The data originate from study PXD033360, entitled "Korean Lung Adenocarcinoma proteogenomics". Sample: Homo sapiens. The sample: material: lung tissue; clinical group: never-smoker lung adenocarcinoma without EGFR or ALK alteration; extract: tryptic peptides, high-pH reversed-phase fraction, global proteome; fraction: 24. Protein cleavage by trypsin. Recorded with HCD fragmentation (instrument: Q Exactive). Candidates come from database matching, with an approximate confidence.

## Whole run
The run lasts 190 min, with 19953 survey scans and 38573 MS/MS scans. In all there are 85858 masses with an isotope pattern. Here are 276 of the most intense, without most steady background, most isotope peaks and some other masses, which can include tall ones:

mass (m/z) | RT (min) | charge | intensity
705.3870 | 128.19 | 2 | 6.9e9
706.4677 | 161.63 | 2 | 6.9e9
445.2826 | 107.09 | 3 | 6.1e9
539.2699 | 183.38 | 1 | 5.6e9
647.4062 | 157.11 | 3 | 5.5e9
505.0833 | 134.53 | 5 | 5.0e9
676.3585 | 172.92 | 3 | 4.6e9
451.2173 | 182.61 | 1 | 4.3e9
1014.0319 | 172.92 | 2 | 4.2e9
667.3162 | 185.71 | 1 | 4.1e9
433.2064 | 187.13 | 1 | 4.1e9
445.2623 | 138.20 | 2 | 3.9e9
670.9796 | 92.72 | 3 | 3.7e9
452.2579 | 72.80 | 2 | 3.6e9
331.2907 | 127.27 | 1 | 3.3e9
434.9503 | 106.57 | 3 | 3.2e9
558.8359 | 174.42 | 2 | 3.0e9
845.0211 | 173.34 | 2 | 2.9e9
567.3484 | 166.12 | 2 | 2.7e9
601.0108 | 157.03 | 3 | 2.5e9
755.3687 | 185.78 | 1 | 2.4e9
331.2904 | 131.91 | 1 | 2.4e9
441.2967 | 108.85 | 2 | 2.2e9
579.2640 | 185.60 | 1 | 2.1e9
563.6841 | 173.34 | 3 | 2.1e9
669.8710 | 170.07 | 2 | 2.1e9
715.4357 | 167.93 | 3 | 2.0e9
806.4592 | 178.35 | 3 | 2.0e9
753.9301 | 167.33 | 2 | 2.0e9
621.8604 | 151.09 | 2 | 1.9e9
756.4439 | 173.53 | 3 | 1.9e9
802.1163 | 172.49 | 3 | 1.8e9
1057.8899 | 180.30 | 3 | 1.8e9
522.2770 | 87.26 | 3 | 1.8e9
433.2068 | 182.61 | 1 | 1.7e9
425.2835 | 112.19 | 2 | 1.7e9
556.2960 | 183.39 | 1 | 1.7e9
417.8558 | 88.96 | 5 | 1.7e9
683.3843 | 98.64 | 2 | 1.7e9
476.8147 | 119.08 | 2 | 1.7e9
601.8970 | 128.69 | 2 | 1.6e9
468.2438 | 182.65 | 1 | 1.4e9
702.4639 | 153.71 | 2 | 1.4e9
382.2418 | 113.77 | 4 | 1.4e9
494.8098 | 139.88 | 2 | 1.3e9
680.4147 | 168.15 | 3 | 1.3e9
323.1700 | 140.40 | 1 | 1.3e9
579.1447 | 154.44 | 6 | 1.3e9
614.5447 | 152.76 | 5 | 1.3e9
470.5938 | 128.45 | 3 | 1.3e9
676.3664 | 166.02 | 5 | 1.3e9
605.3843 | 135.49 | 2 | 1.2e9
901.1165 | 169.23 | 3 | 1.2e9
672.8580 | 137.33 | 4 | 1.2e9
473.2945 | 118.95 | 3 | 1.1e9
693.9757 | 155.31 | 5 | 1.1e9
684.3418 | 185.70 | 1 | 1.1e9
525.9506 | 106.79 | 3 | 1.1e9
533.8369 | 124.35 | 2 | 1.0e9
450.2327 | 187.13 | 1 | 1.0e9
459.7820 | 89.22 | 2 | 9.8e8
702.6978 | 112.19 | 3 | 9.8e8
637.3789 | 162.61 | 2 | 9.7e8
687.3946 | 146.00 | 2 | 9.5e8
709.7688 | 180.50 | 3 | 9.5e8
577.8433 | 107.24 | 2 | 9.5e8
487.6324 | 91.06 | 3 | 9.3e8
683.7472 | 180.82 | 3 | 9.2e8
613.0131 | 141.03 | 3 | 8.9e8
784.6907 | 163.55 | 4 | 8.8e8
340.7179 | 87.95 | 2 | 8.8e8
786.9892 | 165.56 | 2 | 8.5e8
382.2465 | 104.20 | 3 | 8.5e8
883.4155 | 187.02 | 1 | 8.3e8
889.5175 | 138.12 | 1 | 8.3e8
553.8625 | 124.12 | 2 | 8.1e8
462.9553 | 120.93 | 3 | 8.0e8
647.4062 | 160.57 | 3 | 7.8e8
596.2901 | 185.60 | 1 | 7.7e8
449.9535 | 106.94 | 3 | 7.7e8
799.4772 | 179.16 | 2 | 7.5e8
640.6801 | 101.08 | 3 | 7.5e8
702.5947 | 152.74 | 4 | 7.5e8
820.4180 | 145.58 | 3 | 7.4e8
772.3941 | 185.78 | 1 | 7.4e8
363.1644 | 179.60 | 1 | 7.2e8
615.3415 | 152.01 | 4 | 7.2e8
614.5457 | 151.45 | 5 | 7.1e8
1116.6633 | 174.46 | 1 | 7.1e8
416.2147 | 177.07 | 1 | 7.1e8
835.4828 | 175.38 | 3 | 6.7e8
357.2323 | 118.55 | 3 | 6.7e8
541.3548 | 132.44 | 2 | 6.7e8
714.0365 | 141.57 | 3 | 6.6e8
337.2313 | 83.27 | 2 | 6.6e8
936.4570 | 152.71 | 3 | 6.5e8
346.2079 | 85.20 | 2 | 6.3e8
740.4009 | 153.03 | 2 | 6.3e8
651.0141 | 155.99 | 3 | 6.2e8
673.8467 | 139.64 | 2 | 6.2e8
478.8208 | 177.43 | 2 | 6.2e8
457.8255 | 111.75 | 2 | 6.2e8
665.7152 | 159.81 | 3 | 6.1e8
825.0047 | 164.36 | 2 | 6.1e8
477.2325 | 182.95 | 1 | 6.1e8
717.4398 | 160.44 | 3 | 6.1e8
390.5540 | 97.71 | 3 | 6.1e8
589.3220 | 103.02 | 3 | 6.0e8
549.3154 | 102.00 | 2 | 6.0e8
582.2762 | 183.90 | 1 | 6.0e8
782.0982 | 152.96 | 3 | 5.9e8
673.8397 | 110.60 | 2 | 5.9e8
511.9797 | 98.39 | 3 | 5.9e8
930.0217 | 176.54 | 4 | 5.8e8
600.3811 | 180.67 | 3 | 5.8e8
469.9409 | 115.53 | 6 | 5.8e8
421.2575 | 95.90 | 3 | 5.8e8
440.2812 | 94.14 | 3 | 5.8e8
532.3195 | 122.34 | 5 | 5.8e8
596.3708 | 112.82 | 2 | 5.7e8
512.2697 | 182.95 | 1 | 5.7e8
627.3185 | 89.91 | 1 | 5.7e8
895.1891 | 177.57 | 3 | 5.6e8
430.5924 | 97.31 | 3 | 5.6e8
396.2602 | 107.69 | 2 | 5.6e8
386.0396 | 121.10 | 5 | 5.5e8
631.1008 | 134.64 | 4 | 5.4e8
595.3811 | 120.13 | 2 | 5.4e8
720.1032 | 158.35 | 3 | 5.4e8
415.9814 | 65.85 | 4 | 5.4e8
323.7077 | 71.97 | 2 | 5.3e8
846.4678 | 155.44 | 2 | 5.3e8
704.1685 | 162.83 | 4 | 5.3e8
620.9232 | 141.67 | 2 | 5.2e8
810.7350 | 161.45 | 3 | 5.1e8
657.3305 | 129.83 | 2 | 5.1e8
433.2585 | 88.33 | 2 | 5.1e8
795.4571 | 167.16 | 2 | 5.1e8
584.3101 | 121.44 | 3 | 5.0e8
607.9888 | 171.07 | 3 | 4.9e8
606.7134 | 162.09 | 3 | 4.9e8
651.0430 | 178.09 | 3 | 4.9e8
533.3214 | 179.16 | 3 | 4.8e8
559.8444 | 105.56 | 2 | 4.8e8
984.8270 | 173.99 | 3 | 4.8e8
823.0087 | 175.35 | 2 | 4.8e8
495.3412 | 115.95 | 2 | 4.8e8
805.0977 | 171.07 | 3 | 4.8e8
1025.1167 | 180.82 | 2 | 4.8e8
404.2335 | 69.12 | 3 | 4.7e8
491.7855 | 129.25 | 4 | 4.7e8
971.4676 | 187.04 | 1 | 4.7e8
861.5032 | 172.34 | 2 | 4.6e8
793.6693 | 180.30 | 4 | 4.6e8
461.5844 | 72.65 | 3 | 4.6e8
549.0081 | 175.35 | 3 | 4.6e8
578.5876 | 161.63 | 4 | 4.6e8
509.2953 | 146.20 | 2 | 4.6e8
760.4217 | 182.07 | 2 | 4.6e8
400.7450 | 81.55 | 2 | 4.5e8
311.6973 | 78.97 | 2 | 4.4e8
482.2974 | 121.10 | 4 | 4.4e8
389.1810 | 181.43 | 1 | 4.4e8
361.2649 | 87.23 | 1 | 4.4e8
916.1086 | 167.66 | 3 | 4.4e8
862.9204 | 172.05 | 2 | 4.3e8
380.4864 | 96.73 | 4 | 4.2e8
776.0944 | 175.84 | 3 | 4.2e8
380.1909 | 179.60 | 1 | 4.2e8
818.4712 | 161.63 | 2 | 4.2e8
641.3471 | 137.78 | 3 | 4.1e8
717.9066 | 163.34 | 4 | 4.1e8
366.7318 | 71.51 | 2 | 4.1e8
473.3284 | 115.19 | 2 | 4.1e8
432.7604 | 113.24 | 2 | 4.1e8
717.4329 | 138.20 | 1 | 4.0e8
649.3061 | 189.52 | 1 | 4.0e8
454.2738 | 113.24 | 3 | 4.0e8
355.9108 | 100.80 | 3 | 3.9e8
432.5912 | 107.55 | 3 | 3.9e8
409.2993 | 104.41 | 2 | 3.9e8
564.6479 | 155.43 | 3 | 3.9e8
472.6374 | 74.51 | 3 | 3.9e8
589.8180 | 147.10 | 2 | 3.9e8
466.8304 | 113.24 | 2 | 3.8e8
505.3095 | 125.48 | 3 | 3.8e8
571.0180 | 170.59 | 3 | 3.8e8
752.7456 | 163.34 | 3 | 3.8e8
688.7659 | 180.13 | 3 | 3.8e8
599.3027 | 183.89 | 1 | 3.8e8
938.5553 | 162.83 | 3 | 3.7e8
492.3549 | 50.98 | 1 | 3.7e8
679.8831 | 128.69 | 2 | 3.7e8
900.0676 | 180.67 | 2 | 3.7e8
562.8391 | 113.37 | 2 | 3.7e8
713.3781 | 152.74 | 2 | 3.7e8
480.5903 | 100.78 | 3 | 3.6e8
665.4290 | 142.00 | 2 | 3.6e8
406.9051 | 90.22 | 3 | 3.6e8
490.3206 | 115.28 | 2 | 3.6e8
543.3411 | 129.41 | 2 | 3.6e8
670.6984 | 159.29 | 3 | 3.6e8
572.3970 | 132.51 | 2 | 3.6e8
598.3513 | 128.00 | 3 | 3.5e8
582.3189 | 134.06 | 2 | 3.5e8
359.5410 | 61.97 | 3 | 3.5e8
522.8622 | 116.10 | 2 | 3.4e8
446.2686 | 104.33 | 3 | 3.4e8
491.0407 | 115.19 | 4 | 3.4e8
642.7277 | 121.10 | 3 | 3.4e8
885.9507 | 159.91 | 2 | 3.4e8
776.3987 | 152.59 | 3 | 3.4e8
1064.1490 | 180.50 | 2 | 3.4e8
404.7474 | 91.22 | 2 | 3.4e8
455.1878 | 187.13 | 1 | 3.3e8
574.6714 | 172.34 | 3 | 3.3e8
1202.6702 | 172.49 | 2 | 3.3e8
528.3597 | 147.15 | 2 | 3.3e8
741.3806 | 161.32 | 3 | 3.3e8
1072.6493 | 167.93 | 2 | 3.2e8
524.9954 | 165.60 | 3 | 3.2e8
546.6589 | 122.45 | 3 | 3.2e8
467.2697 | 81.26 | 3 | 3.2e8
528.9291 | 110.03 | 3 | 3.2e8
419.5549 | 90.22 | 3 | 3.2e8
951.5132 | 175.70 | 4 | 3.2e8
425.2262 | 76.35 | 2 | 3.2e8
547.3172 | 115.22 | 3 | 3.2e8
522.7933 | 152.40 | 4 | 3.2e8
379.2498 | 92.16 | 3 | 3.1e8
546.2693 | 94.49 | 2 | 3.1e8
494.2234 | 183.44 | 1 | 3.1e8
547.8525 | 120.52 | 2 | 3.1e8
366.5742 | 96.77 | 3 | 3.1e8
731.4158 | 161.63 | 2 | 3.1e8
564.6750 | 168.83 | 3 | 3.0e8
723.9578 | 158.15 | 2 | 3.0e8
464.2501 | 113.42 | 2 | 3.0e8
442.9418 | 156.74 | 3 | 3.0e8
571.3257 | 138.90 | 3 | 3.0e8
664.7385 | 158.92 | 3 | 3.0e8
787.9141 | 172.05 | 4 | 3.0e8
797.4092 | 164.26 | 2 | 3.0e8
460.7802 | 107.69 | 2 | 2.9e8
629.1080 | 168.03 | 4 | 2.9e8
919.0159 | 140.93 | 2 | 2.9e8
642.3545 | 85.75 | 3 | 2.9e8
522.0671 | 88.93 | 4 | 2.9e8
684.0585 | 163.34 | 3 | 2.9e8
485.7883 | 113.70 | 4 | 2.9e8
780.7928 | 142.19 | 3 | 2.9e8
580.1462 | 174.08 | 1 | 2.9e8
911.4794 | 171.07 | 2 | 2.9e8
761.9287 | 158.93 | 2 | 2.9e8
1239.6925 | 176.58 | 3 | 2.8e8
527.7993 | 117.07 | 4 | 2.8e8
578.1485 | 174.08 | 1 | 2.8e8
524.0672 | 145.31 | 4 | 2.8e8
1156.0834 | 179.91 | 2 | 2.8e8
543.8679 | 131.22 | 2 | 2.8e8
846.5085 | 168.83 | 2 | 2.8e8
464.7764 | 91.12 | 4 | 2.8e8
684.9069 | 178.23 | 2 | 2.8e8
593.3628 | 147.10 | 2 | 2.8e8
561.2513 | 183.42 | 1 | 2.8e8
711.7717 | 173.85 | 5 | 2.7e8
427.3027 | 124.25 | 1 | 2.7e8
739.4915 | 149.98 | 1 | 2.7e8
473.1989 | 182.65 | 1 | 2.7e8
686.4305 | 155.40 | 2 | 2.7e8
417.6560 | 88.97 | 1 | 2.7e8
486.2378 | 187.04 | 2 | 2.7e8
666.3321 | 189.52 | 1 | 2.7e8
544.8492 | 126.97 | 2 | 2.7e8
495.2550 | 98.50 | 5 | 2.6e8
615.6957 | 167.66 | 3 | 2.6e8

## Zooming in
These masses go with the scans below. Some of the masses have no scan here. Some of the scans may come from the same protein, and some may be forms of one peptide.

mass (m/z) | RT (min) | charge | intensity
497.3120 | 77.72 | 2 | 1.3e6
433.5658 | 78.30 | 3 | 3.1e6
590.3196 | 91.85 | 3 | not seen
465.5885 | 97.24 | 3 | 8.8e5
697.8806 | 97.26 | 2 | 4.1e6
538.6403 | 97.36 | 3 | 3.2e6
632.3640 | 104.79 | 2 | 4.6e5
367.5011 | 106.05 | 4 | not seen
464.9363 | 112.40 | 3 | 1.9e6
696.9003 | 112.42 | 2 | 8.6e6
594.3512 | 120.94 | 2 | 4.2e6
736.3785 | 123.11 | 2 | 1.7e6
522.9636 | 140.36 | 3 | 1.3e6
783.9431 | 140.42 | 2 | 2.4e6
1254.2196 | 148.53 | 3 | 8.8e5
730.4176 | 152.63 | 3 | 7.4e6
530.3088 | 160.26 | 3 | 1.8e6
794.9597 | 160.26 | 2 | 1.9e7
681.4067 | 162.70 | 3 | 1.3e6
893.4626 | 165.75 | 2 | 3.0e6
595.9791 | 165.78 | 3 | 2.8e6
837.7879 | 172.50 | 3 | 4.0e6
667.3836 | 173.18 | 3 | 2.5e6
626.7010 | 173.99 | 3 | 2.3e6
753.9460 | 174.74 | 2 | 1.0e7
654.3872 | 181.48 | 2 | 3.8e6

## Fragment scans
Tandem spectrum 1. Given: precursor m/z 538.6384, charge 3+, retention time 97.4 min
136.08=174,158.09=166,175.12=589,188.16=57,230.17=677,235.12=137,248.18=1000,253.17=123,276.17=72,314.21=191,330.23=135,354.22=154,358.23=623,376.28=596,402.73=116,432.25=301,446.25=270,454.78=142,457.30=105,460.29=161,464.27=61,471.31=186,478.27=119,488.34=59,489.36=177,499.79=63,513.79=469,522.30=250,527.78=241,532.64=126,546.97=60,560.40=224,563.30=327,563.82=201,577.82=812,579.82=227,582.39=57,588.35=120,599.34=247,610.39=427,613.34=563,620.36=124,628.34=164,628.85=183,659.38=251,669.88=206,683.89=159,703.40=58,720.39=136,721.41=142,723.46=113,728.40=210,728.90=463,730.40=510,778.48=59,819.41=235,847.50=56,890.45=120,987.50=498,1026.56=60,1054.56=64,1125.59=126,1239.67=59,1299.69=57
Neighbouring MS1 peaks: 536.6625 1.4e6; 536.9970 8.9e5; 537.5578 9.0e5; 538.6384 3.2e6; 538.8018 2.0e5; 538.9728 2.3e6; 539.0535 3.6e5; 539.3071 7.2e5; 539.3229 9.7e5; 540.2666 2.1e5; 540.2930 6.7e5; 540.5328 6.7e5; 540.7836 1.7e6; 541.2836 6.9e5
Hits:
1) (tmt)-QLRPAC(cam)AQALTR (highly likely)
Assigned peaks: 577.82 is b8++; 230.17 is intact tag; 358.23 is b1; 175.12 is y1; 613.34 is b9++; 987.50 is y9; 513.79 is b7++; 610.39 is b3-NH3; 563.30 is y10-H2O++; 659.38 is y6; 819.41 is y7; 669.88 is b10++; 314.21 is b3++; 471.31 is b2; 628.85 is y11++; 158.09 is y1-NH3; 460.29 is y4; 354.22 is b4-NH3++; 330.23 is a1; 1125.59 is y10-H2O; 532.64 is prec-H2O+++; 890.45 is y8; 588.35 is y5; 478.27 is b6++; 276.17 is y2; 778.48 is b5-NH3; 1239.67 is y11-NH3

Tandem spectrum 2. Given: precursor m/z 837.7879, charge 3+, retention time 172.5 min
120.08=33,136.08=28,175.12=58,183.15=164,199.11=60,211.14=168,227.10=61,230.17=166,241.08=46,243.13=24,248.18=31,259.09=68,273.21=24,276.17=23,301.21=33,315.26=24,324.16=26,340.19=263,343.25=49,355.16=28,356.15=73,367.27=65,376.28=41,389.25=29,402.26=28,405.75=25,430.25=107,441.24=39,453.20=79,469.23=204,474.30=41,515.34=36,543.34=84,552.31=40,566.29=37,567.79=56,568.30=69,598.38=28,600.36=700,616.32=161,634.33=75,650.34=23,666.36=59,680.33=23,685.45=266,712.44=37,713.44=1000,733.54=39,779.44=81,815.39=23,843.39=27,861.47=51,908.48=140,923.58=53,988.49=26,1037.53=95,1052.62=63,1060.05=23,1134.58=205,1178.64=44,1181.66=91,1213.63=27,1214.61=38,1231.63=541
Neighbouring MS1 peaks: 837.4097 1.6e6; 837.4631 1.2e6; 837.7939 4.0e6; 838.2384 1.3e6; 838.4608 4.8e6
Hits:
1) (tmt)-AELGIPLEEVPPEEINYLTR (almost certain)
Assigned peaks: 713.44 is b5; 600.36 is b4; 1231.63 is y10; 685.45 is a5; 340.19 is int(PLE); 1134.58 is y9; 469.23 is int(PLEE); 211.14 is int(IP); 230.17 is intact tag; 183.15 is int(IP-CO); 616.32 is y10++; 908.48 is y7; 430.25 is b2; 1037.53 is y8; 1181.66 is b9; 543.34 is b3; 779.44 is y6; 453.20 is int(PPEE); 356.15 is int(PEE); 568.30 is int(PLEEV); 259.09 is int(EE); 1052.62 is b8; 227.10 is int(PE); 199.11 is int(PE-CO); 666.36 is y5; 175.12 is y1; 567.79 is y9++; 923.58 is b7; 241.08 is int(EE-H2O); 552.31 is y4; 1214.61 is y10-NH3; 566.29 is int(PPEEI); 515.34 is a3; 301.21 is b1; 389.25 is y3; 402.26 is a2; 136.08 is immonium Y; 1213.63 is y10-H2O; 324.16 is int(PPE); 273.21 is a1; 243.13 is int(EL); 680.33 is int(PPEEIN); 276.17 is y2

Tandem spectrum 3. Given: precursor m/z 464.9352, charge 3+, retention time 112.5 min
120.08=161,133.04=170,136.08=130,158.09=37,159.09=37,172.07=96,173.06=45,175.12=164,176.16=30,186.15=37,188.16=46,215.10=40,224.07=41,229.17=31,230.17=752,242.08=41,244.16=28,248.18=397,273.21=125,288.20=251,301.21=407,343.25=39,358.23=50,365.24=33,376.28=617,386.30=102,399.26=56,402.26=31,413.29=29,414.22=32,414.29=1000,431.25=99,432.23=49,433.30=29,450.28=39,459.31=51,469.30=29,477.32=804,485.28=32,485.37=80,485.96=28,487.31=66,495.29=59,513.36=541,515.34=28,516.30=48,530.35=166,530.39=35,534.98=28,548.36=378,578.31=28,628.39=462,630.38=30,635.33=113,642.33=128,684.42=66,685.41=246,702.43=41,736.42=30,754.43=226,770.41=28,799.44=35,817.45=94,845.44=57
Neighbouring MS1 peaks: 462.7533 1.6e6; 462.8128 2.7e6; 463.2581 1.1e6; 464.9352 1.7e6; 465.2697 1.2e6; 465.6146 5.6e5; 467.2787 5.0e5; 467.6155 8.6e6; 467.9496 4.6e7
Hits:
1) (tmt)-ALVDGC(cam)ATK(tmt) (almost certain)
Assigned peaks: 414.29 is b2; 477.32 is y2; 230.17 is intact tag; 376.28 is y1; 513.36 is b3; 628.39 is b4; 301.21 is b1; 548.36 is y3; 685.41 is b5; 133.04 is immonium C(cam); 530.35 is y3-H2O; 273.21 is a1; 386.30 is a2; 817.45 is a6; 485.37 is a3; 845.44 is b6; 459.31 is y2-H2O; 173.06 is int(DG); 215.10 is int(VD)

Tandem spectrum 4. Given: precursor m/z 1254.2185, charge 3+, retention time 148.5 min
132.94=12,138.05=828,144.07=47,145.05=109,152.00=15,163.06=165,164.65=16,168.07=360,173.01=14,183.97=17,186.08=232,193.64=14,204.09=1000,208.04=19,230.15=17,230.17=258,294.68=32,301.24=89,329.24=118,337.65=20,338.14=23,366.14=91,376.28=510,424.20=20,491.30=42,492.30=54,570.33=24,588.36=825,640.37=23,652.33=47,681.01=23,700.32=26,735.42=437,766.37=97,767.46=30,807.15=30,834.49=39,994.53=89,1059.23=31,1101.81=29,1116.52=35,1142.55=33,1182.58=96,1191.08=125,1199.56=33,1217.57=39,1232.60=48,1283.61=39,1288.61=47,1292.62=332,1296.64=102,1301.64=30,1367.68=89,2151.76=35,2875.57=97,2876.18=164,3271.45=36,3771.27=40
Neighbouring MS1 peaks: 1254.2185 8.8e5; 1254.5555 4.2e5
Hits:
1) (tmt)-VYC(cam)N(HexNAc2Hex6)FTAGGSTC(cam)VFPDK(tmt) as its M+1 isotope (highly likely)
Assigned peaks: 204.09 is ox HexNAc; 138.05 is ox HexNAc fragment; 588.36 is y3; 376.28 is y1; 735.42 is y4; 168.07 is ox HexNAc-2H2O; 1292.62 is Y1++; 230.17 is intact tag; 186.08 is ox HexNAc-H2O; 1191.08 is Y0++; 329.24 is b1; 1296.64 is y10; 766.37 is b4; 366.14 is ox HexHexNAc; 994.53 is y6; 1367.68 is y11; 301.24 is a1; 492.30 is b2; 652.33 is b3; 144.07 is ox HexNAc fragment; 491.30 is y2; 834.49 is y5; 1142.55 is b8; 1199.56 is b9; 294.68 is y3++

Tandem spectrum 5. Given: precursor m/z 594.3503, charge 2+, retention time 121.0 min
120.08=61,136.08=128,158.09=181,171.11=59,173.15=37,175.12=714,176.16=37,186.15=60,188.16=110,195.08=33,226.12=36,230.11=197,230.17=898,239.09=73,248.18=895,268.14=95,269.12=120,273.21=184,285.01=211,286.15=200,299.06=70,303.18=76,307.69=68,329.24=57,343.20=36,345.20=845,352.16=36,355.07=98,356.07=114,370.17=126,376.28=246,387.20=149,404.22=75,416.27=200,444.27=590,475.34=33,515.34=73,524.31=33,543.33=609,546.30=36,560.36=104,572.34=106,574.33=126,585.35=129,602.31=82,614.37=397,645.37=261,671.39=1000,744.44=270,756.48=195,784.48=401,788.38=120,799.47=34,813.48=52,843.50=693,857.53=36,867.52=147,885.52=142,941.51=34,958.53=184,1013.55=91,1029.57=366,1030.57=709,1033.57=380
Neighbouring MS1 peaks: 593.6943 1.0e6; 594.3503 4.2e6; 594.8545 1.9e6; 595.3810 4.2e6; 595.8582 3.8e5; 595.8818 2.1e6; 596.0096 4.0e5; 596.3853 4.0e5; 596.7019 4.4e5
Hits:
1) (tmt)-DVVAGLTQR (almost certain)
Assigned peaks: 671.39 is b5; 230.17 is intact tag; 345.20 is b1; 175.12 is y1; 843.50 is y8; 543.33 is b3; 444.27 is b2; 784.48 is b6; 614.37 is b4; 744.44 is y7; 645.37 is y6; 286.15 is y2-NH3; 416.27 is a2; 230.11 is int(TQ); 756.48 is a6; 158.09 is y1-NH3; 387.20 is y3-NH3; 867.52 is b7-H2O; 885.52 is b7; 585.35 is prec-H2O++; 574.33 is y5; 303.18 is y2; 404.22 is y3; 515.34 is a3; 171.11 is int(VA); 857.53 is a7; 343.20 is int(LTQ)

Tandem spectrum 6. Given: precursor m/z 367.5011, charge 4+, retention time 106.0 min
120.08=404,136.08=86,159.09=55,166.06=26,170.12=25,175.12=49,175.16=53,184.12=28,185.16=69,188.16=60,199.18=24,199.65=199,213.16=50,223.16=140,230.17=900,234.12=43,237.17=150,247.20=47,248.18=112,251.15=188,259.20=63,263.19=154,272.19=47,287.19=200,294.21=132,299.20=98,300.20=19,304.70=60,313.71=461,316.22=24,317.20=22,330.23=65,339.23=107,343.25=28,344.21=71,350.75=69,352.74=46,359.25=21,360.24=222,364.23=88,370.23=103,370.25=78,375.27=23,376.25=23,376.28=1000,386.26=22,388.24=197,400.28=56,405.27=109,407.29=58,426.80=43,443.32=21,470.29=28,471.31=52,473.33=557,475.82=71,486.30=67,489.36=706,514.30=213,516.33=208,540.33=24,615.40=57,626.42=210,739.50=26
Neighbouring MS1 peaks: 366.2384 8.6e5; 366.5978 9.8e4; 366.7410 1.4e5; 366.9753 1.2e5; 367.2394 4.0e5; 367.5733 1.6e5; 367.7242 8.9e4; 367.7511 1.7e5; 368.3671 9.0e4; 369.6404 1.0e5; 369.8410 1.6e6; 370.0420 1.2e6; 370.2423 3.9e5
Hits:
1) GTK(tmt)VILHLK(tmt) (almost certain)
Assigned peaks: 376.28 is y1; 230.17 is intact tag; 489.36 is y2; 313.71 is y3++; 626.42 is y3; 516.33 is b3; 299.20 is b4-H2O++; 364.23 is int(ILH); 370.25 is y4++; 615.40 is b4; 426.80 is y5++; 739.50 is y4; 359.25 is y1-NH3

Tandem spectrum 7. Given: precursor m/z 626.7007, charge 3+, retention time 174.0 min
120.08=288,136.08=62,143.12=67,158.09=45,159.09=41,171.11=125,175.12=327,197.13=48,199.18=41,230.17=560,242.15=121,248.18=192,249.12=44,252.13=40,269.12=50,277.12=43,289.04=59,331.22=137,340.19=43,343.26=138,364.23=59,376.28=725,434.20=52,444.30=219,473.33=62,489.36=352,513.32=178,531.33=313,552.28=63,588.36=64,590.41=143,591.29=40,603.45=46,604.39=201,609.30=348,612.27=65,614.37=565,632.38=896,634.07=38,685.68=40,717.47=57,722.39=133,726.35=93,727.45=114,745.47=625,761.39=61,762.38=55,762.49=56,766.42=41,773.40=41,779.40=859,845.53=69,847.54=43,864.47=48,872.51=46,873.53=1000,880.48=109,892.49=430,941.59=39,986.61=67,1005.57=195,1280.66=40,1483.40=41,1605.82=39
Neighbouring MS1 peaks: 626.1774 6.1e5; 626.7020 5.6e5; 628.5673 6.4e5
Hits:
1) (tmt)-TLSTLQIIGLGTFER (almost certain)
Assigned peaks: 873.53 is b6; 632.38 is b4; 779.40 is y7; 745.47 is b5; 614.37 is b4-H2O; 230.17 is intact tag; 892.49 is y8; 609.30 is y5; 175.12 is y1; 531.33 is b3; 120.08 is immonium F; 444.30 is b2; 604.39 is a4; 1005.57 is y9; 513.32 is b3-H2O; 331.22 is b1; 722.39 is y6; 171.11 is int(IG); 242.15 is int(LQ); 727.45 is b5-H2O; 845.53 is a6; 143.12 is int(IG-CO); 986.61 is b7; 552.28 is y4; 761.39 is y7-H2O; 717.47 is a5; 762.38 is y7-NH3; 434.20 is y3-NH3; 158.09 is y1-NH3; 249.12 is int(TF); 277.12 is int(FE); 591.29 is y5-H2O

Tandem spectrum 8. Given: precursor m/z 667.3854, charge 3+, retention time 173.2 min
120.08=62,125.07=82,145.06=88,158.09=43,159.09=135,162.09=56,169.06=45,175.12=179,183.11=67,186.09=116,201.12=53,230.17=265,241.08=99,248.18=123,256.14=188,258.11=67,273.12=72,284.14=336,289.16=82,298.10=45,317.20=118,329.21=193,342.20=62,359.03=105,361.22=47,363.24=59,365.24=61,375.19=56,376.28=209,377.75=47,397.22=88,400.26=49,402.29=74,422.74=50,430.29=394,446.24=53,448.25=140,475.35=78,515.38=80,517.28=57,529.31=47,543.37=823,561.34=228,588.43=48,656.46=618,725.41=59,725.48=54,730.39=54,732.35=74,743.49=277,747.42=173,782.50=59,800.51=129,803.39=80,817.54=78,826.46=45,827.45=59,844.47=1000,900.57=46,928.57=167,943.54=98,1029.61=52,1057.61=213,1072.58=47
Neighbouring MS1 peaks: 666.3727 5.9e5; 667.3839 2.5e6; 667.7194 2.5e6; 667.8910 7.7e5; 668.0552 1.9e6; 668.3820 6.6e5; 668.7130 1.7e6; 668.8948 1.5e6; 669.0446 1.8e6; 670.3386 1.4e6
Hits:
1) (tmt)-SLLLSGQEVPWLSSVR (almost certain)
Assigned peaks: 844.47 is y7; 543.37 is b3; 656.46 is b4; 430.29 is b2; 284.14 is int(PW); 743.49 is b5; 230.17 is intact tag; 561.34 is y5; 1057.61 is b8; 256.14 is int(PW-CO); 175.12 is y1; 747.42 is y6; 928.57 is b7; 448.25 is y4; 159.09 is immonium W; 800.51 is b6; 317.20 is b1; 186.09 is int(GQ); 943.54 is y8; 145.06 is int(SG); 397.22 is int(PWL); 515.38 is a3; 402.29 is a2; 273.12 is int(SGQ); 183.11 is int(LS-H2O); 258.11 is int(QE); 827.45 is y7-NH3; 782.50 is b6-H2O; 725.48 is b5-H2O; 730.39 is y6-NH3; 201.12 is int(LS); 1029.61 is a8; 422.74 is y7++; 361.22 is y3; 1072.58 is y9; 900.57 is a7; 826.46 is y7-H2O; 158.09 is y1-NH3

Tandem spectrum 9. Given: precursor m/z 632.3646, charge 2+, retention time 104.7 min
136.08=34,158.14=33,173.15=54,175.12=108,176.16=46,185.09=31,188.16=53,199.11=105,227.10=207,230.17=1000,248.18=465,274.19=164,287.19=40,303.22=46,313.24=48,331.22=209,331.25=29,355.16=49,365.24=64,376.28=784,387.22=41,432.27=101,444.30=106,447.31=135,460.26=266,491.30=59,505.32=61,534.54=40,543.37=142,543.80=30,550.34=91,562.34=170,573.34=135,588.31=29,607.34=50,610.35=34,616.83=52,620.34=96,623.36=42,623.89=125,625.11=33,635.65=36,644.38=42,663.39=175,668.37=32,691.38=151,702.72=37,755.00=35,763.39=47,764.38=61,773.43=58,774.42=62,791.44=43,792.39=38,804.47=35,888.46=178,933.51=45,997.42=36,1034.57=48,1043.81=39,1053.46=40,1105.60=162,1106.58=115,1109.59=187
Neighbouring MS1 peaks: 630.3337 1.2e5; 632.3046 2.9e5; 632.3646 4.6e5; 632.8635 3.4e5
Hits:
1) (tmt)-TELAEDK(tmt) (almost certain)
Assigned peaks: 230.17 is intact tag; 376.28 is y1; 460.26 is b2; 331.22 is b1; 888.46 is b6; 691.38 is y4; 573.34 is b3; 432.27 is a2; 620.34 is y3; 491.30 is y2; 773.43 is b5; 303.22 is a1; 933.51 is y6; 644.38 is b4; 623.36 is prec-H2O++; 804.47 is y5

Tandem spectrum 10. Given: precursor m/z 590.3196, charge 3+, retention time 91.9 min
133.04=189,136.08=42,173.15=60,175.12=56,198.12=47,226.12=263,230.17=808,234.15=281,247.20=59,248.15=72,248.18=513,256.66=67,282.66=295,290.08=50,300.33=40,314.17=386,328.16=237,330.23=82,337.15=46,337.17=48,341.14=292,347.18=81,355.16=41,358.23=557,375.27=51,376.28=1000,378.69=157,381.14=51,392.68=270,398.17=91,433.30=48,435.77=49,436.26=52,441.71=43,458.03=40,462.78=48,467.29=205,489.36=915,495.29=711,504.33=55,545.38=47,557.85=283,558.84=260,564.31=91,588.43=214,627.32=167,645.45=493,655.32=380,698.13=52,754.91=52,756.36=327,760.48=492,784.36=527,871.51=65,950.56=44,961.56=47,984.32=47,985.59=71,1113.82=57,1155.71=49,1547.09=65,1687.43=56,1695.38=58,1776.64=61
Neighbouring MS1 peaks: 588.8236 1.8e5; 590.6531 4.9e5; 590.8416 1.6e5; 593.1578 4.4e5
Hits:
1) (tmt)-QHC(cam)EPQDGVIK(tmt) (almost certain)
Assigned peaks: 376.28 is y1; 489.36 is y2; 230.17 is intact tag; 495.29 is b2; 358.23 is b1; 784.36 is b4; 645.45 is y4; 760.48 is y5; 655.32 is b3; 756.36 is a4; 341.14 is int(PQD); 392.68 is b4++; 226.12 is int(PQ); 328.16 is b3++; 588.43 is y3; 467.29 is a2; 133.04 is immonium C(cam); 627.32 is a3; 398.17 is int(PQDG); 330.23 is a1; 248.15 is b2++; 985.59 is y7; 871.51 is y6-NH3; 436.26 is y6-NH3++; 290.08 is int(C(cam)E); 435.77 is y6-H2O++; 198.12 is int(PQ-CO); 337.15 is int(EPQ-H2O); 355.16 is int(EPQ)

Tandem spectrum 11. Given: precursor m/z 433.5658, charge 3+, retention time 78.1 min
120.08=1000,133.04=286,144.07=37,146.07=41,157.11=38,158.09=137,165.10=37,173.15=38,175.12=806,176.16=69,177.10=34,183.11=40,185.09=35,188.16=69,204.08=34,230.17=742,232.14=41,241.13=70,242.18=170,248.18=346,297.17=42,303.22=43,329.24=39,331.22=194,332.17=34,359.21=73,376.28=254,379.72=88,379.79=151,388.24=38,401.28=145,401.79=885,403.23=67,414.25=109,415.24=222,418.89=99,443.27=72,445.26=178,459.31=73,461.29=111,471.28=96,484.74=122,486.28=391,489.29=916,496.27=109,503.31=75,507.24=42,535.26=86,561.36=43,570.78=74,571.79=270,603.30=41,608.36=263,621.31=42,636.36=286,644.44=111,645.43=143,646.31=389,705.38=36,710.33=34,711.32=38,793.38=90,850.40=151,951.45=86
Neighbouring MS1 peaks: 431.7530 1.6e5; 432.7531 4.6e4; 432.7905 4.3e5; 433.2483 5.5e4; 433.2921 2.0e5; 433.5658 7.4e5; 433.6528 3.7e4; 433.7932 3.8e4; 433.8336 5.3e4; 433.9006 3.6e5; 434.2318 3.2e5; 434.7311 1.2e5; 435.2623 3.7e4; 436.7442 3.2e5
Hits:
1) (tmt)-TTGFC(cam)ATRR (almost certain)
Assigned peaks: 120.08 is immonium F; 489.29 is b3; 175.12 is y1; 230.17 is intact tag; 486.28 is y4-NH3; 646.31 is y5-NH3; 133.04 is immonium C(cam); 636.36 is b4; 608.36 is a4; 415.24 is y3-NH3; 331.22 is b1; 850.40 is y7-NH3; 158.09 is y1-NH3; 484.74 is y8++; 461.29 is a3; 414.25 is b2-H2O; 471.28 is b3-H2O; 793.38 is y6-NH3; 951.45 is y8-NH3; 503.31 is y4; 303.22 is a1; 157.11 is y1-H2O; 332.17 is y5++

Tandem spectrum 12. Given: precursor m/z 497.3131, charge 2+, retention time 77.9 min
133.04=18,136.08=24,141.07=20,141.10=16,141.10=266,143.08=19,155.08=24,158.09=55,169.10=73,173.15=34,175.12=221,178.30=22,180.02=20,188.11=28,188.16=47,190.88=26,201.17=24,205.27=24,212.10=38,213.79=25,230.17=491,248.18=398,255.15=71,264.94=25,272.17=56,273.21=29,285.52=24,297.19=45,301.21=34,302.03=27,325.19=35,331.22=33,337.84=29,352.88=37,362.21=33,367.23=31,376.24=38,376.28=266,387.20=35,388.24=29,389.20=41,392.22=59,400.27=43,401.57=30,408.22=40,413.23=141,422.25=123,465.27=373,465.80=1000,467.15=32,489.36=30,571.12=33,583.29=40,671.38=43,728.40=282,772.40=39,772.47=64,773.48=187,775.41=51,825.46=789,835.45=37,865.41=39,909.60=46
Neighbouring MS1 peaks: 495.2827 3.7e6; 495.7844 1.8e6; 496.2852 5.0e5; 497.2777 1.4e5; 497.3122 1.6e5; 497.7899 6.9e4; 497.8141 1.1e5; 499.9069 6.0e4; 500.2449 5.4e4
Hits: unknown

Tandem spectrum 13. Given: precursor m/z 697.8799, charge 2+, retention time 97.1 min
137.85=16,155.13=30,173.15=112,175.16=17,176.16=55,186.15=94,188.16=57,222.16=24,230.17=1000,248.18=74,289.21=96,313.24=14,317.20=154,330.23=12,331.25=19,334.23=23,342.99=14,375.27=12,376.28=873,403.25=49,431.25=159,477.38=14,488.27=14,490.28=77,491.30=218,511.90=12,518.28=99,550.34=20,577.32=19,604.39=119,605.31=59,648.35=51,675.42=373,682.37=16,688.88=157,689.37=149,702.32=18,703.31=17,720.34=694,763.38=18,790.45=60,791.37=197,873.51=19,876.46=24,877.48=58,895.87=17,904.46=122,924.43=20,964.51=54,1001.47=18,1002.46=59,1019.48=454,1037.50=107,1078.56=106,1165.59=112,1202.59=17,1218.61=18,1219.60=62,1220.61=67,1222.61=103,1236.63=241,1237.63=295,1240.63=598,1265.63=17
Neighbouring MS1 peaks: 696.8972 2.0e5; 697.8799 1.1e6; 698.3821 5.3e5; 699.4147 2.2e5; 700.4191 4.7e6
Hits:
1) (tmt)-SNSSDALDK(tmt) (almost certain)
Assigned peaks: 230.17 is intact tag; 376.28 is y1; 720.34 is b5; 1019.48 is b8; 675.42 is y4; 491.30 is y2; 791.37 is b6; 431.25 is b2; 688.88 is prec-H2O++; 317.20 is b1; 689.37 is prec-NH3++; 904.46 is b7; 604.39 is y3; 1078.56 is y8; 518.28 is b3; 289.21 is a1; 490.28 is a3; 790.45 is y5; 605.31 is b4; 1002.46 is b8-NH3; 877.48 is y6; 964.51 is y7; 403.25 is a2; 876.46 is a7; 577.32 is a4; 702.32 is b5-H2O; 1001.47 is b8-H2O; 763.38 is a6; 703.31 is b5-NH3

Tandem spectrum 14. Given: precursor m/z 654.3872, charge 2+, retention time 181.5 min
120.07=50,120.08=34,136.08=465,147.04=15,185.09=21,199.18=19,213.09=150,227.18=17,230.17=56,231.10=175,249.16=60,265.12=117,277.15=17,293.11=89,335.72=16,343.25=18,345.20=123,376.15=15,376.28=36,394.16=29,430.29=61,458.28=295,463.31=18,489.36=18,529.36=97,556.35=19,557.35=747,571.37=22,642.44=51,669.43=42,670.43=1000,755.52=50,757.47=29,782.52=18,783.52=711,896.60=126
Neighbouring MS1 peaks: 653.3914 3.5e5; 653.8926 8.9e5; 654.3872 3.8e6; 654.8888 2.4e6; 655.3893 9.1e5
Hits:
1) (tmt)-DLVILLYET (almost certain)
Assigned peaks: 670.43 is b4; 557.35 is b3; 783.52 is b5; 136.08 is immonium Y; 458.28 is b2; 231.10 is y2-H2O; 896.60 is b6; 345.20 is b1; 265.12 is int(YE-CO); 529.36 is a3; 293.11 is int(YE); 430.29 is a2; 249.16 is int(LY-CO); 230.17 is intact tag; 642.44 is a4; 120.07 is y1; 755.52 is a5; 394.16 is y3-H2O; 199.18 is int(IL-CO); 277.15 is int(LY); 227.18 is int(IL)

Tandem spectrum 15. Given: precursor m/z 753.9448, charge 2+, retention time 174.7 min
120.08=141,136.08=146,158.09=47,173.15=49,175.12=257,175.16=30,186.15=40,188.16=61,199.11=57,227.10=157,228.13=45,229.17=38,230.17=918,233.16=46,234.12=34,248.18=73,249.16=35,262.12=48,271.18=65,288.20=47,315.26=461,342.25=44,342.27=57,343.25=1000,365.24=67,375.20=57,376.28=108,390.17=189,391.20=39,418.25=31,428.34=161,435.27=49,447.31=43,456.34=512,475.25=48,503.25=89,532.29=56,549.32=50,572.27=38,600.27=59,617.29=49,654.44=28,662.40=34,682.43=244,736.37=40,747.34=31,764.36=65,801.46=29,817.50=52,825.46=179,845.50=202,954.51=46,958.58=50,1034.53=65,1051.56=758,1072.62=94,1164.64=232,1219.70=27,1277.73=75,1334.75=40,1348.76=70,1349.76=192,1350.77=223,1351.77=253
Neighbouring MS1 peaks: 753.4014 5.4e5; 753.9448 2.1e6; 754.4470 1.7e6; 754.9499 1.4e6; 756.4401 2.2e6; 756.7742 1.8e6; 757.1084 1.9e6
Hits:
1) (tmt)-LIPEYLNFIR (almost certain)
Assigned peaks: 343.25 is b1; 230.17 is intact tag; 1051.56 is y8; 456.34 is b2; 315.26 is a1; 175.12 is y1; 682.43 is b4; 1164.64 is y9; 845.50 is b5; 390.17 is int(PEY); 825.46 is y6; 428.34 is a2; 227.10 is int(PE); 136.08 is immonium Y; 120.08 is immonium F; 1072.62 is b7; 503.25 is int(IPEY); 1034.53 is y8-NH3; 271.18 is y2-NH3; 764.36 is int(PEYLNF); 375.20 is int(LNF); 199.11 is int(PE-CO); 532.29 is y4-NH3; 817.50 is a5; 549.32 is y4; 958.58 is b6; 435.27 is y3; 617.29 is int(PEYLN); 262.12 is int(NF); 158.09 is y1-NH3; 288.20 is y2; 954.51 is y7; 228.13 is int(LN); 391.20 is int(YLN); 234.12 is int(NF-CO); 662.40 is y5; 418.25 is y3-NH3; 654.44 is a4; 1219.70 is b8

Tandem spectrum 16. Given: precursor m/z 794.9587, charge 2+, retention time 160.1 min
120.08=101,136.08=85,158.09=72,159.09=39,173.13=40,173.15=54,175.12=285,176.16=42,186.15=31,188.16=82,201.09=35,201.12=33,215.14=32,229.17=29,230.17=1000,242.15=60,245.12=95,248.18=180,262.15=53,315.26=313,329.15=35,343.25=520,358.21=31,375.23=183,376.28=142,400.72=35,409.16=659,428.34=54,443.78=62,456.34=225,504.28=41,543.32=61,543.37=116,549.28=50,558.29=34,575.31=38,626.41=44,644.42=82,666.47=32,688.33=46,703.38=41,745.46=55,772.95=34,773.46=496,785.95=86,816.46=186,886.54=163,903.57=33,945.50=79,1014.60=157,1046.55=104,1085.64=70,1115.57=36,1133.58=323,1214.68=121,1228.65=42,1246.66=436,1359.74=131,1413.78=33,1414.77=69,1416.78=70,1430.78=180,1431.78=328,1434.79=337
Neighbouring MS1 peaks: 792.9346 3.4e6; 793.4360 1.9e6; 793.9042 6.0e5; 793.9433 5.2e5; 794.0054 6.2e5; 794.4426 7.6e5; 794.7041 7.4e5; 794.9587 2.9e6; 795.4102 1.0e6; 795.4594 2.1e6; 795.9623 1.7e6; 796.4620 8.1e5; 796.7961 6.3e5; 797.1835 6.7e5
Hits:
1) (tmt)-LLSTELQAELSR (almost certain)
Assigned peaks: 230.17 is intact tag; 343.25 is b1; 773.46 is b5; 1246.66 is y11; 1133.58 is y10; 315.26 is a1; 175.12 is y1; 456.34 is b2; 816.46 is y7; 375.23 is y3; 886.54 is b6; 1014.60 is b7; 1214.68 is b9; 543.37 is b3; 1046.55 is y9; 245.12 is y2-NH3; 785.95 is prec-H2O++; 644.42 is b4; 945.50 is y8; 158.09 is y1-NH3; 1085.64 is b8; 242.15 is int(LQ); 745.46 is a5; 428.34 is a2; 262.15 is y2; 626.41 is b4-H2O; 1228.65 is y11-H2O; 703.38 is y6; 504.28 is y4; 173.13 is int(LS-CO); 575.31 is y5; 1115.57 is y10-H2O; 201.09 is int(AE); 329.15 is int(QAE); 558.29 is y5-NH3; 201.12 is int(LS); 358.21 is y3-NH3

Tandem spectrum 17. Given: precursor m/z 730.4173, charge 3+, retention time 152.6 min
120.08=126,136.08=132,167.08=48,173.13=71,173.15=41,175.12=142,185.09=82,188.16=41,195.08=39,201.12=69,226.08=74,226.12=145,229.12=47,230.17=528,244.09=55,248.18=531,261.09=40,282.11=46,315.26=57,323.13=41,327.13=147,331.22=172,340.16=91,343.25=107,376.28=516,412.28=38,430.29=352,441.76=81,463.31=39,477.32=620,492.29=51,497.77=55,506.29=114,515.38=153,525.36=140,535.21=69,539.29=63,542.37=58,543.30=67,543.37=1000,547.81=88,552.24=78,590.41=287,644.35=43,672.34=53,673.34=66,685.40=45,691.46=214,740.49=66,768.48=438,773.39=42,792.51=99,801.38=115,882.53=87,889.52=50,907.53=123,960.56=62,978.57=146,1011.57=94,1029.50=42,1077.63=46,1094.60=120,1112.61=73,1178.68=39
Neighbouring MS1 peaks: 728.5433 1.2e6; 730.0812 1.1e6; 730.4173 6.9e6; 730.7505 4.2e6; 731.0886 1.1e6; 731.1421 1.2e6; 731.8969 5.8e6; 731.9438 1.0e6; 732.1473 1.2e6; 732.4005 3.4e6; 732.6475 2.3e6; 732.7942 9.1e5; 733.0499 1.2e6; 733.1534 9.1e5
Hits:
1) (tmt)-LSLPQNETVADTTLTK(tmt) (almost certain)
Assigned peaks: 543.37 is b3; 477.32 is y2; 230.17 is intact tag; 376.28 is y1; 768.48 is b5; 430.29 is b2; 590.41 is y3; 691.46 is y4; 515.38 is a3; 978.57 is y7; 226.12 is int(PQ); 525.36 is b3-H2O; 907.53 is y6; 1094.60 is b8-H2O; 343.25 is b1; 792.51 is y5; 1011.57 is b7; 340.16 is int(PQN); 882.53 is b6; 226.08 is int(NE-H2O); 1112.61 is b8; 173.13 is int(SL-CO); 201.12 is int(SL); 740.49 is a5; 960.56 is y7-H2O; 315.26 is a1; 244.09 is int(NE); 889.52 is y6-H2O; 1077.63 is y8; 1178.68 is y9; 412.28 is b2-H2O

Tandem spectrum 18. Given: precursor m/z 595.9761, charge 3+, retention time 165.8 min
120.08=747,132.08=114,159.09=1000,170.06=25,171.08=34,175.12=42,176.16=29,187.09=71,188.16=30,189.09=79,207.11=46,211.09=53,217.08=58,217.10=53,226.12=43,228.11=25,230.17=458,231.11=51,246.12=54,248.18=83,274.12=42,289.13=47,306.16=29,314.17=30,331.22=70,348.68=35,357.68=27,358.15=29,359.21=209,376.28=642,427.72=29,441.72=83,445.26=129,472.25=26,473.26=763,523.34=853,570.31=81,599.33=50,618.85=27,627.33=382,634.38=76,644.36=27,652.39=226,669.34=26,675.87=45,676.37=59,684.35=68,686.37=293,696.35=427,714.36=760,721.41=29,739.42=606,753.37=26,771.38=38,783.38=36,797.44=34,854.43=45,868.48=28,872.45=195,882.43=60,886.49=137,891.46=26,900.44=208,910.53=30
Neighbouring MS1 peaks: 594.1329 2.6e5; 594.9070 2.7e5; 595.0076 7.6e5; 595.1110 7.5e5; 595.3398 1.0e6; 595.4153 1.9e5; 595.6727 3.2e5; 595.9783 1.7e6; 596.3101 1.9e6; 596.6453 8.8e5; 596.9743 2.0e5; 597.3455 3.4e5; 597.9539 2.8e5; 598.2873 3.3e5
Hits:
1) (tmt)-ENPGSWFSEFK(tmt) (almost certain)
Assigned peaks: 159.09 is immonium W; 523.34 is y2; 473.26 is b2; 714.36 is b5; 120.08 is immonium F; 376.28 is y1; 739.42 is y4; 230.17 is intact tag; 696.35 is b5-H2O; 627.33 is b4; 686.37 is a5; 652.39 is y3; 359.21 is b1; 900.44 is b6; 872.45 is a6; 886.49 is y5; 445.26 is a2; 570.31 is b3; 189.09 is int(SE-CO); 634.38 is y3-H2O; 331.22 is a1; 882.43 is b6-H2O; 217.08 is int(SE); 246.12 is int(SW-CO); 599.33 is a4; 274.12 is int(SW); 721.41 is y4-H2O; 868.48 is y5-H2O

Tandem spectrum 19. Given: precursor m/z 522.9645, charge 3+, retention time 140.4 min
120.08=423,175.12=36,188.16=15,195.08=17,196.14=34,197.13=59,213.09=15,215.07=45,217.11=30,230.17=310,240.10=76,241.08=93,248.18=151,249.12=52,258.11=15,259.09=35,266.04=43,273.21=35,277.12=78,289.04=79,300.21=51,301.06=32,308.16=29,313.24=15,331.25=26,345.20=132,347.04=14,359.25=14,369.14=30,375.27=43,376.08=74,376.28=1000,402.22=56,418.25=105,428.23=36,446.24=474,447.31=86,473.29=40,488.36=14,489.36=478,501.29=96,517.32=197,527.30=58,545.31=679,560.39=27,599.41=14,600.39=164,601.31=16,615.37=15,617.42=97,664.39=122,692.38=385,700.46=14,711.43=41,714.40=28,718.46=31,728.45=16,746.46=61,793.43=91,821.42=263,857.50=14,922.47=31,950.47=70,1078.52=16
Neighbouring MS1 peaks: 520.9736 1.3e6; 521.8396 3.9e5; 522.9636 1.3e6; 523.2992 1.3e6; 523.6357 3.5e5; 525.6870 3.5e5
Hits:
1) (tmt)-DTVFEEQIK(tmt) (almost certain)
Assigned peaks: 376.28 is y1; 545.31 is b3; 489.36 is y2; 446.24 is b2; 120.08 is immonium F; 692.38 is b4; 230.17 is intact tag; 821.42 is b5; 517.32 is a3; 600.39 is y3-NH3; 345.20 is b1; 664.39 is a4; 418.25 is a2; 617.42 is y3; 241.08 is int(EE-H2O); 793.43 is a5; 277.12 is int(FE); 240.10 is int(EQ-H2O); 950.47 is b6; 746.46 is y4; 527.30 is b3-H2O; 249.12 is int(FE-CO); 428.23 is b2-H2O; 259.09 is int(EE); 922.47 is a6; 728.45 is y4-H2O; 1078.52 is b7; 258.11 is int(EQ); 359.25 is y1-NH3; 857.50 is y5-H2O; 599.41 is y3-H2O

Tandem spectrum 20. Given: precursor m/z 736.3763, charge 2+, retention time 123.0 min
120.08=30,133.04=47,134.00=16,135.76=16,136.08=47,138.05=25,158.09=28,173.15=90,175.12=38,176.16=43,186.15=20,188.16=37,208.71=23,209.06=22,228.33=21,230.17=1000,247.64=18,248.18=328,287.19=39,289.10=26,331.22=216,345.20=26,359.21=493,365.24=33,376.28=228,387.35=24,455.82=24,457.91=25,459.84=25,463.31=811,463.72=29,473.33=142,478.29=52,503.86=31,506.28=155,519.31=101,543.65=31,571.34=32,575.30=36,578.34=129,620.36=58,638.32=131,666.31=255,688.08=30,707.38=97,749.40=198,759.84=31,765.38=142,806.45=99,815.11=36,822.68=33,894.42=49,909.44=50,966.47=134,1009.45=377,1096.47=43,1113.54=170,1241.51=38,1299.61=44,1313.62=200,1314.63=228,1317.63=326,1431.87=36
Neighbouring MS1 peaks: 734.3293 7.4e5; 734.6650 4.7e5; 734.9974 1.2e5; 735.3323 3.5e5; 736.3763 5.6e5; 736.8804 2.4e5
Hits:
1) (tmt)-EFC(cam)VEDSK(tmt) (almost certain)
Assigned peaks: 230.17 is intact tag; 463.31 is y2; 359.21 is b1; 1009.45 is b6; 666.31 is b3; 376.28 is y1; 331.22 is a1; 1113.54 is y7; 506.28 is b2; 765.38 is b4; 966.47 is y6; 638.32 is a3; 578.34 is y3; 806.45 is y5; 707.38 is y4; 478.29 is a2; 894.42 is b5; 133.04 is immonium C(cam); 1096.47 is b7; 120.08 is immonium F

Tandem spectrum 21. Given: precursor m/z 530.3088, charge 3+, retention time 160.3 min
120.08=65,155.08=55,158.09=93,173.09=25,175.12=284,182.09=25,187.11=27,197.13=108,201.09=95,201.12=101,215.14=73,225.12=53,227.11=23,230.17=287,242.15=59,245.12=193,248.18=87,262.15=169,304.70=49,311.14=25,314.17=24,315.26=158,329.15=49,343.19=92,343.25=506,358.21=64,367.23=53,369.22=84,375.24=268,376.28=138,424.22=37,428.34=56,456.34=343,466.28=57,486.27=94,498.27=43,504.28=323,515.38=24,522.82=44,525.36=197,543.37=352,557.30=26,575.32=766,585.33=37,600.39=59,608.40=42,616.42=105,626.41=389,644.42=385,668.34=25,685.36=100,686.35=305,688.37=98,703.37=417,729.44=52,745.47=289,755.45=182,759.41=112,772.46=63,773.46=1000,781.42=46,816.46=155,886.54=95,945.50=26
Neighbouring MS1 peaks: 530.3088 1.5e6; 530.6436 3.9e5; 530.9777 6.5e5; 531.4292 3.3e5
Same neutral mass as scan 16, at another charge and at about the same time. Recurring here: scan 16's y1, y2, y3, y4, y5, y6, y7 and y8.
Hits:
1) (tmt)-LLSTELQAELSR (almost certain)
Assigned peaks: 773.46 is b5; 575.32 is y5; 343.25 is b1; 703.37 is y6; 626.41 is b4-H2O; 644.42 is b4; 543.37 is b3; 456.34 is b2; 504.28 is y4; 686.35 is y6-NH3; 745.47 is a5; 230.17 is intact tag; 175.12 is y1; 375.24 is y3; 525.36 is b3-H2O; 245.12 is y2-NH3; 755.45 is b5-H2O; 262.15 is y2; 315.26 is a1; 816.46 is y7; 616.42 is a4; 201.12 is int(LS); 685.36 is y6-H2O; 886.54 is b6; 201.09 is int(AE); 486.27 is y4-H2O; 158.09 is y1-NH3; 343.19 is y6-H2O++; 358.21 is y3-NH3; 242.15 is int(LQ); 428.34 is a2; 329.15 is int(QAE); 557.30 is y5-H2O; 945.50 is y8; 311.14 is int(QAE-H2O); 173.09 is int(AE-CO); 314.17 is int(AEL); 515.38 is a3

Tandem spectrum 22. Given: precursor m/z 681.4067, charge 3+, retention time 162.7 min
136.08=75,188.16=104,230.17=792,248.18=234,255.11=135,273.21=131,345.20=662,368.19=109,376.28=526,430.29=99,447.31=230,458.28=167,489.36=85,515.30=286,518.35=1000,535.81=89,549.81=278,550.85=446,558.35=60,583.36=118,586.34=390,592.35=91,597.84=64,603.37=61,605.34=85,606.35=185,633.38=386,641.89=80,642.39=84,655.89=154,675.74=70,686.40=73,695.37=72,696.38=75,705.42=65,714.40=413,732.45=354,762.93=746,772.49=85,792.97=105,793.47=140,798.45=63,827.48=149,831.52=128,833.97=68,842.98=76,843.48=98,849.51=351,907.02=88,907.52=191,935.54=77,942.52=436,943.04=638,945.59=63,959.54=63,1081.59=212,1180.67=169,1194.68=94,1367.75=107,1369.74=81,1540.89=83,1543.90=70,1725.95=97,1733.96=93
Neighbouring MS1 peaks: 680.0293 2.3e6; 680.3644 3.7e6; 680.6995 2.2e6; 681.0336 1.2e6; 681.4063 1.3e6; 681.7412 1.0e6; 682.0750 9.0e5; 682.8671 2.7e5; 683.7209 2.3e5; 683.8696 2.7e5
Hits:
1) (tmt)-DLGAQLDRLVVDAAK(tmt) (almost certain)
Assigned peaks: 518.35 is y3; 230.17 is intact tag; 762.93 is b12++; 345.20 is b1; 376.28 is y1; 550.85 is y8++; 714.40 is b5; 586.34 is b4; 633.38 is y4; 732.45 is y5; 849.51 is y14++; 515.30 is b3; 549.81 is b8++; 447.31 is y2; 1081.59 is b8-NH3; 606.35 is b9++; 458.28 is b2; 655.89 is b10++; 827.48 is b6; 793.47 is y13++ M+1; 831.52 is y6; 792.97 is y13++; 430.29 is a2; 1194.68 is b9-NH3; 686.40 is a5; 675.74 is prec-NH3+++; 833.97 is b14++; 705.42 is b11++; 597.84 is b9-NH3++; 798.45 is b13++; 558.35 is a4

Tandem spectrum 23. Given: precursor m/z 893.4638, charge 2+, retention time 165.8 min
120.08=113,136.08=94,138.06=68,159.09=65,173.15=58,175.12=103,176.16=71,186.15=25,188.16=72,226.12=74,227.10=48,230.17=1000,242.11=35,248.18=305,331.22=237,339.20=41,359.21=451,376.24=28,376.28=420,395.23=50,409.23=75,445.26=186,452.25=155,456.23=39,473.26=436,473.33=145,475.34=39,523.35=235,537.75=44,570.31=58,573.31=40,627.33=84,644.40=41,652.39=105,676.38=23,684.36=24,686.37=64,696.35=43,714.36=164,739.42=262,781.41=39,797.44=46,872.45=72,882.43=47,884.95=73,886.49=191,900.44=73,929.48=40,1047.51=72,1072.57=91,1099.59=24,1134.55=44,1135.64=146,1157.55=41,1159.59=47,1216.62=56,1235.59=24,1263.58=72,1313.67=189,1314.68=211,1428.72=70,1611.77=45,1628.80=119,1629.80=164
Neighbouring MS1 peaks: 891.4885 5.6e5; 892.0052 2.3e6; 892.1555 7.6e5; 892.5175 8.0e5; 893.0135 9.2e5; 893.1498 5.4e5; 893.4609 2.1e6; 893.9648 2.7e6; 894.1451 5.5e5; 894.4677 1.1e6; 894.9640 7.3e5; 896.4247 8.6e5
The same neutral mass as scan 18, at another charge and at about the same time. Shared peaks include that scan's b4, b5, b6, y1, y2, y3, y4 and y5.
Hits:
1) (tmt)-ENPGSWFSEFK(tmt) (almost certain)
Assigned peaks: 230.17 is intact tag; 359.21 is b1; 473.26 is b2; 376.28 is y1; 739.42 is y4; 331.22 is a1; 523.35 is y2; 1314.68 is y9 M+1; 886.49 is y5; 1313.67 is y9; 445.26 is a2; 714.36 is b5; 120.08 is immonium F; 652.39 is y3; 1072.57 is y6; 627.33 is b4; 900.44 is b6; 884.95 is prec-NH3++; 872.45 is a6; 1047.51 is b7; 1263.58 is b9; 159.09 is immonium W; 686.37 is a5; 570.31 is b3; 1216.62 is y8; 1159.59 is y7; 882.43 is b6-H2O; 1134.55 is b8; 696.35 is b5-H2O; 456.23 is b2-NH3; 242.11 is int(PGS); 1235.59 is a9

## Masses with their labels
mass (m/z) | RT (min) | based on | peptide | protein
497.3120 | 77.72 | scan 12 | unknown | -
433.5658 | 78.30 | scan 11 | (tmt)-TTGFC(cam)ATRR | COL5A1
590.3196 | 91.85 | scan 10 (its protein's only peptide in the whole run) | (tmt)-QHC(cam)EPQDGVIK(tmt) | BAZ1A (rests on one peptide)
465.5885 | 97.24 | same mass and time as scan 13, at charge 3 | (tmt)-SNSSDALDK(tmt) | HSP90AA1 (or a close relative)
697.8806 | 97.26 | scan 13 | (tmt)-SNSSDALDK(tmt) | HSP90AA1 (or a close relative)
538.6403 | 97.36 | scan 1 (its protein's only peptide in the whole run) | (tmt)-QLRPAC(cam)AQALTR | RHOT2 (rests on one peptide)
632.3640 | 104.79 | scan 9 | (tmt)-TELAEDK(tmt) | HSP90AA1
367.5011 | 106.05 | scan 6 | GTK(tmt)VILHLK(tmt) | HSP90AA1 (or a close relative)
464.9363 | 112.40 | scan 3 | (tmt)-ALVDGC(cam)ATK(tmt) | COL5A1
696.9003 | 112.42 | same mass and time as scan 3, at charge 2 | (tmt)-ALVDGC(cam)ATK(tmt) | COL5A1
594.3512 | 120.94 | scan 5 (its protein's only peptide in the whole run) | (tmt)-DVVAGLTQR | ARHGEF11 (rests on one peptide)
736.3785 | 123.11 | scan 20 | (tmt)-EFC(cam)VEDSK(tmt) | PTGES3
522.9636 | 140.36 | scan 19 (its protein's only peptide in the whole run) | (tmt)-DTVFEEQIK(tmt) | MYO5A (rests on one peptide)
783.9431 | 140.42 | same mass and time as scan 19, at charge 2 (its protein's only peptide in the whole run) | (tmt)-DTVFEEQIK(tmt) | MYO5A (rests on one peptide)
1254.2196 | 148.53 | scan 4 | (tmt)-VYC(cam)N(HexNAc2Hex6)FTAGGSTC(cam)VFPDK(tmt) as its M+1 isotope | COL5A1
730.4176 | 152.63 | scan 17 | (tmt)-LSLPQNETVADTTLTK(tmt) | EML4
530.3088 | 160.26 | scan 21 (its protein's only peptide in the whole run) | (tmt)-LLSTELQAELSR | CNPY4 (rests on one peptide)
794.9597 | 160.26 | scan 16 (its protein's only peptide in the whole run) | (tmt)-LLSTELQAELSR | CNPY4 (rests on one peptide)
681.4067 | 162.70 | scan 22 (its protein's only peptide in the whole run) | (tmt)-DLGAQLDRLVVDAAK(tmt) | ACAP2 (rests on one peptide)
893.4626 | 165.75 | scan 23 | (tmt)-ENPGSWFSEFK(tmt) | COL5A1
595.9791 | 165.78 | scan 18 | (tmt)-ENPGSWFSEFK(tmt) | COL5A1
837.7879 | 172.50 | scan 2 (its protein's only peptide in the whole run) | (tmt)-AELGIPLEEVPPEEINYLTR | IDI1 (rests on one peptide)
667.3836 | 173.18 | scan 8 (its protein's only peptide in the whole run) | (tmt)-SLLLSGQEVPWLSSVR | MAP3K8 (rests on one peptide)
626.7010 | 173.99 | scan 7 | (tmt)-TLSTLQIIGLGTFER | EML4
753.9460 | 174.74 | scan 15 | (tmt)-LIPEYLNFIR | HSP90AA1 (or a close relative)
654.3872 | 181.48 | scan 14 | (tmt)-DLVILLYET | HSP90AA1 (or a close relative)

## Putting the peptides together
- Scans 3, 4, 11, 18 and 23: 4 peptides of Collagen alpha-1(V) chain (COL5A1, P20908). These scans cover residues 58-66, 1669-1685, 1698-1708 and 1784-1792 of its 1838 residues.
- Scans 6, 9, 13, 14 and 15: 5 peptides of Heat shock protein HSP 90-alpha (HSP90AA1, P07900). These scans cover residues 50-58, 183-191, 377-386, 425-431 and 661-669 of its 732 residues. 4 of the peptides could also come from a close relative.
- Scans 7 and 17: 2 peptides of Echinoderm microtubule-associated protein-like 4 (EML4, Q9HC35). These scans cover residues 350-364 and 868-883 of its 981 residues.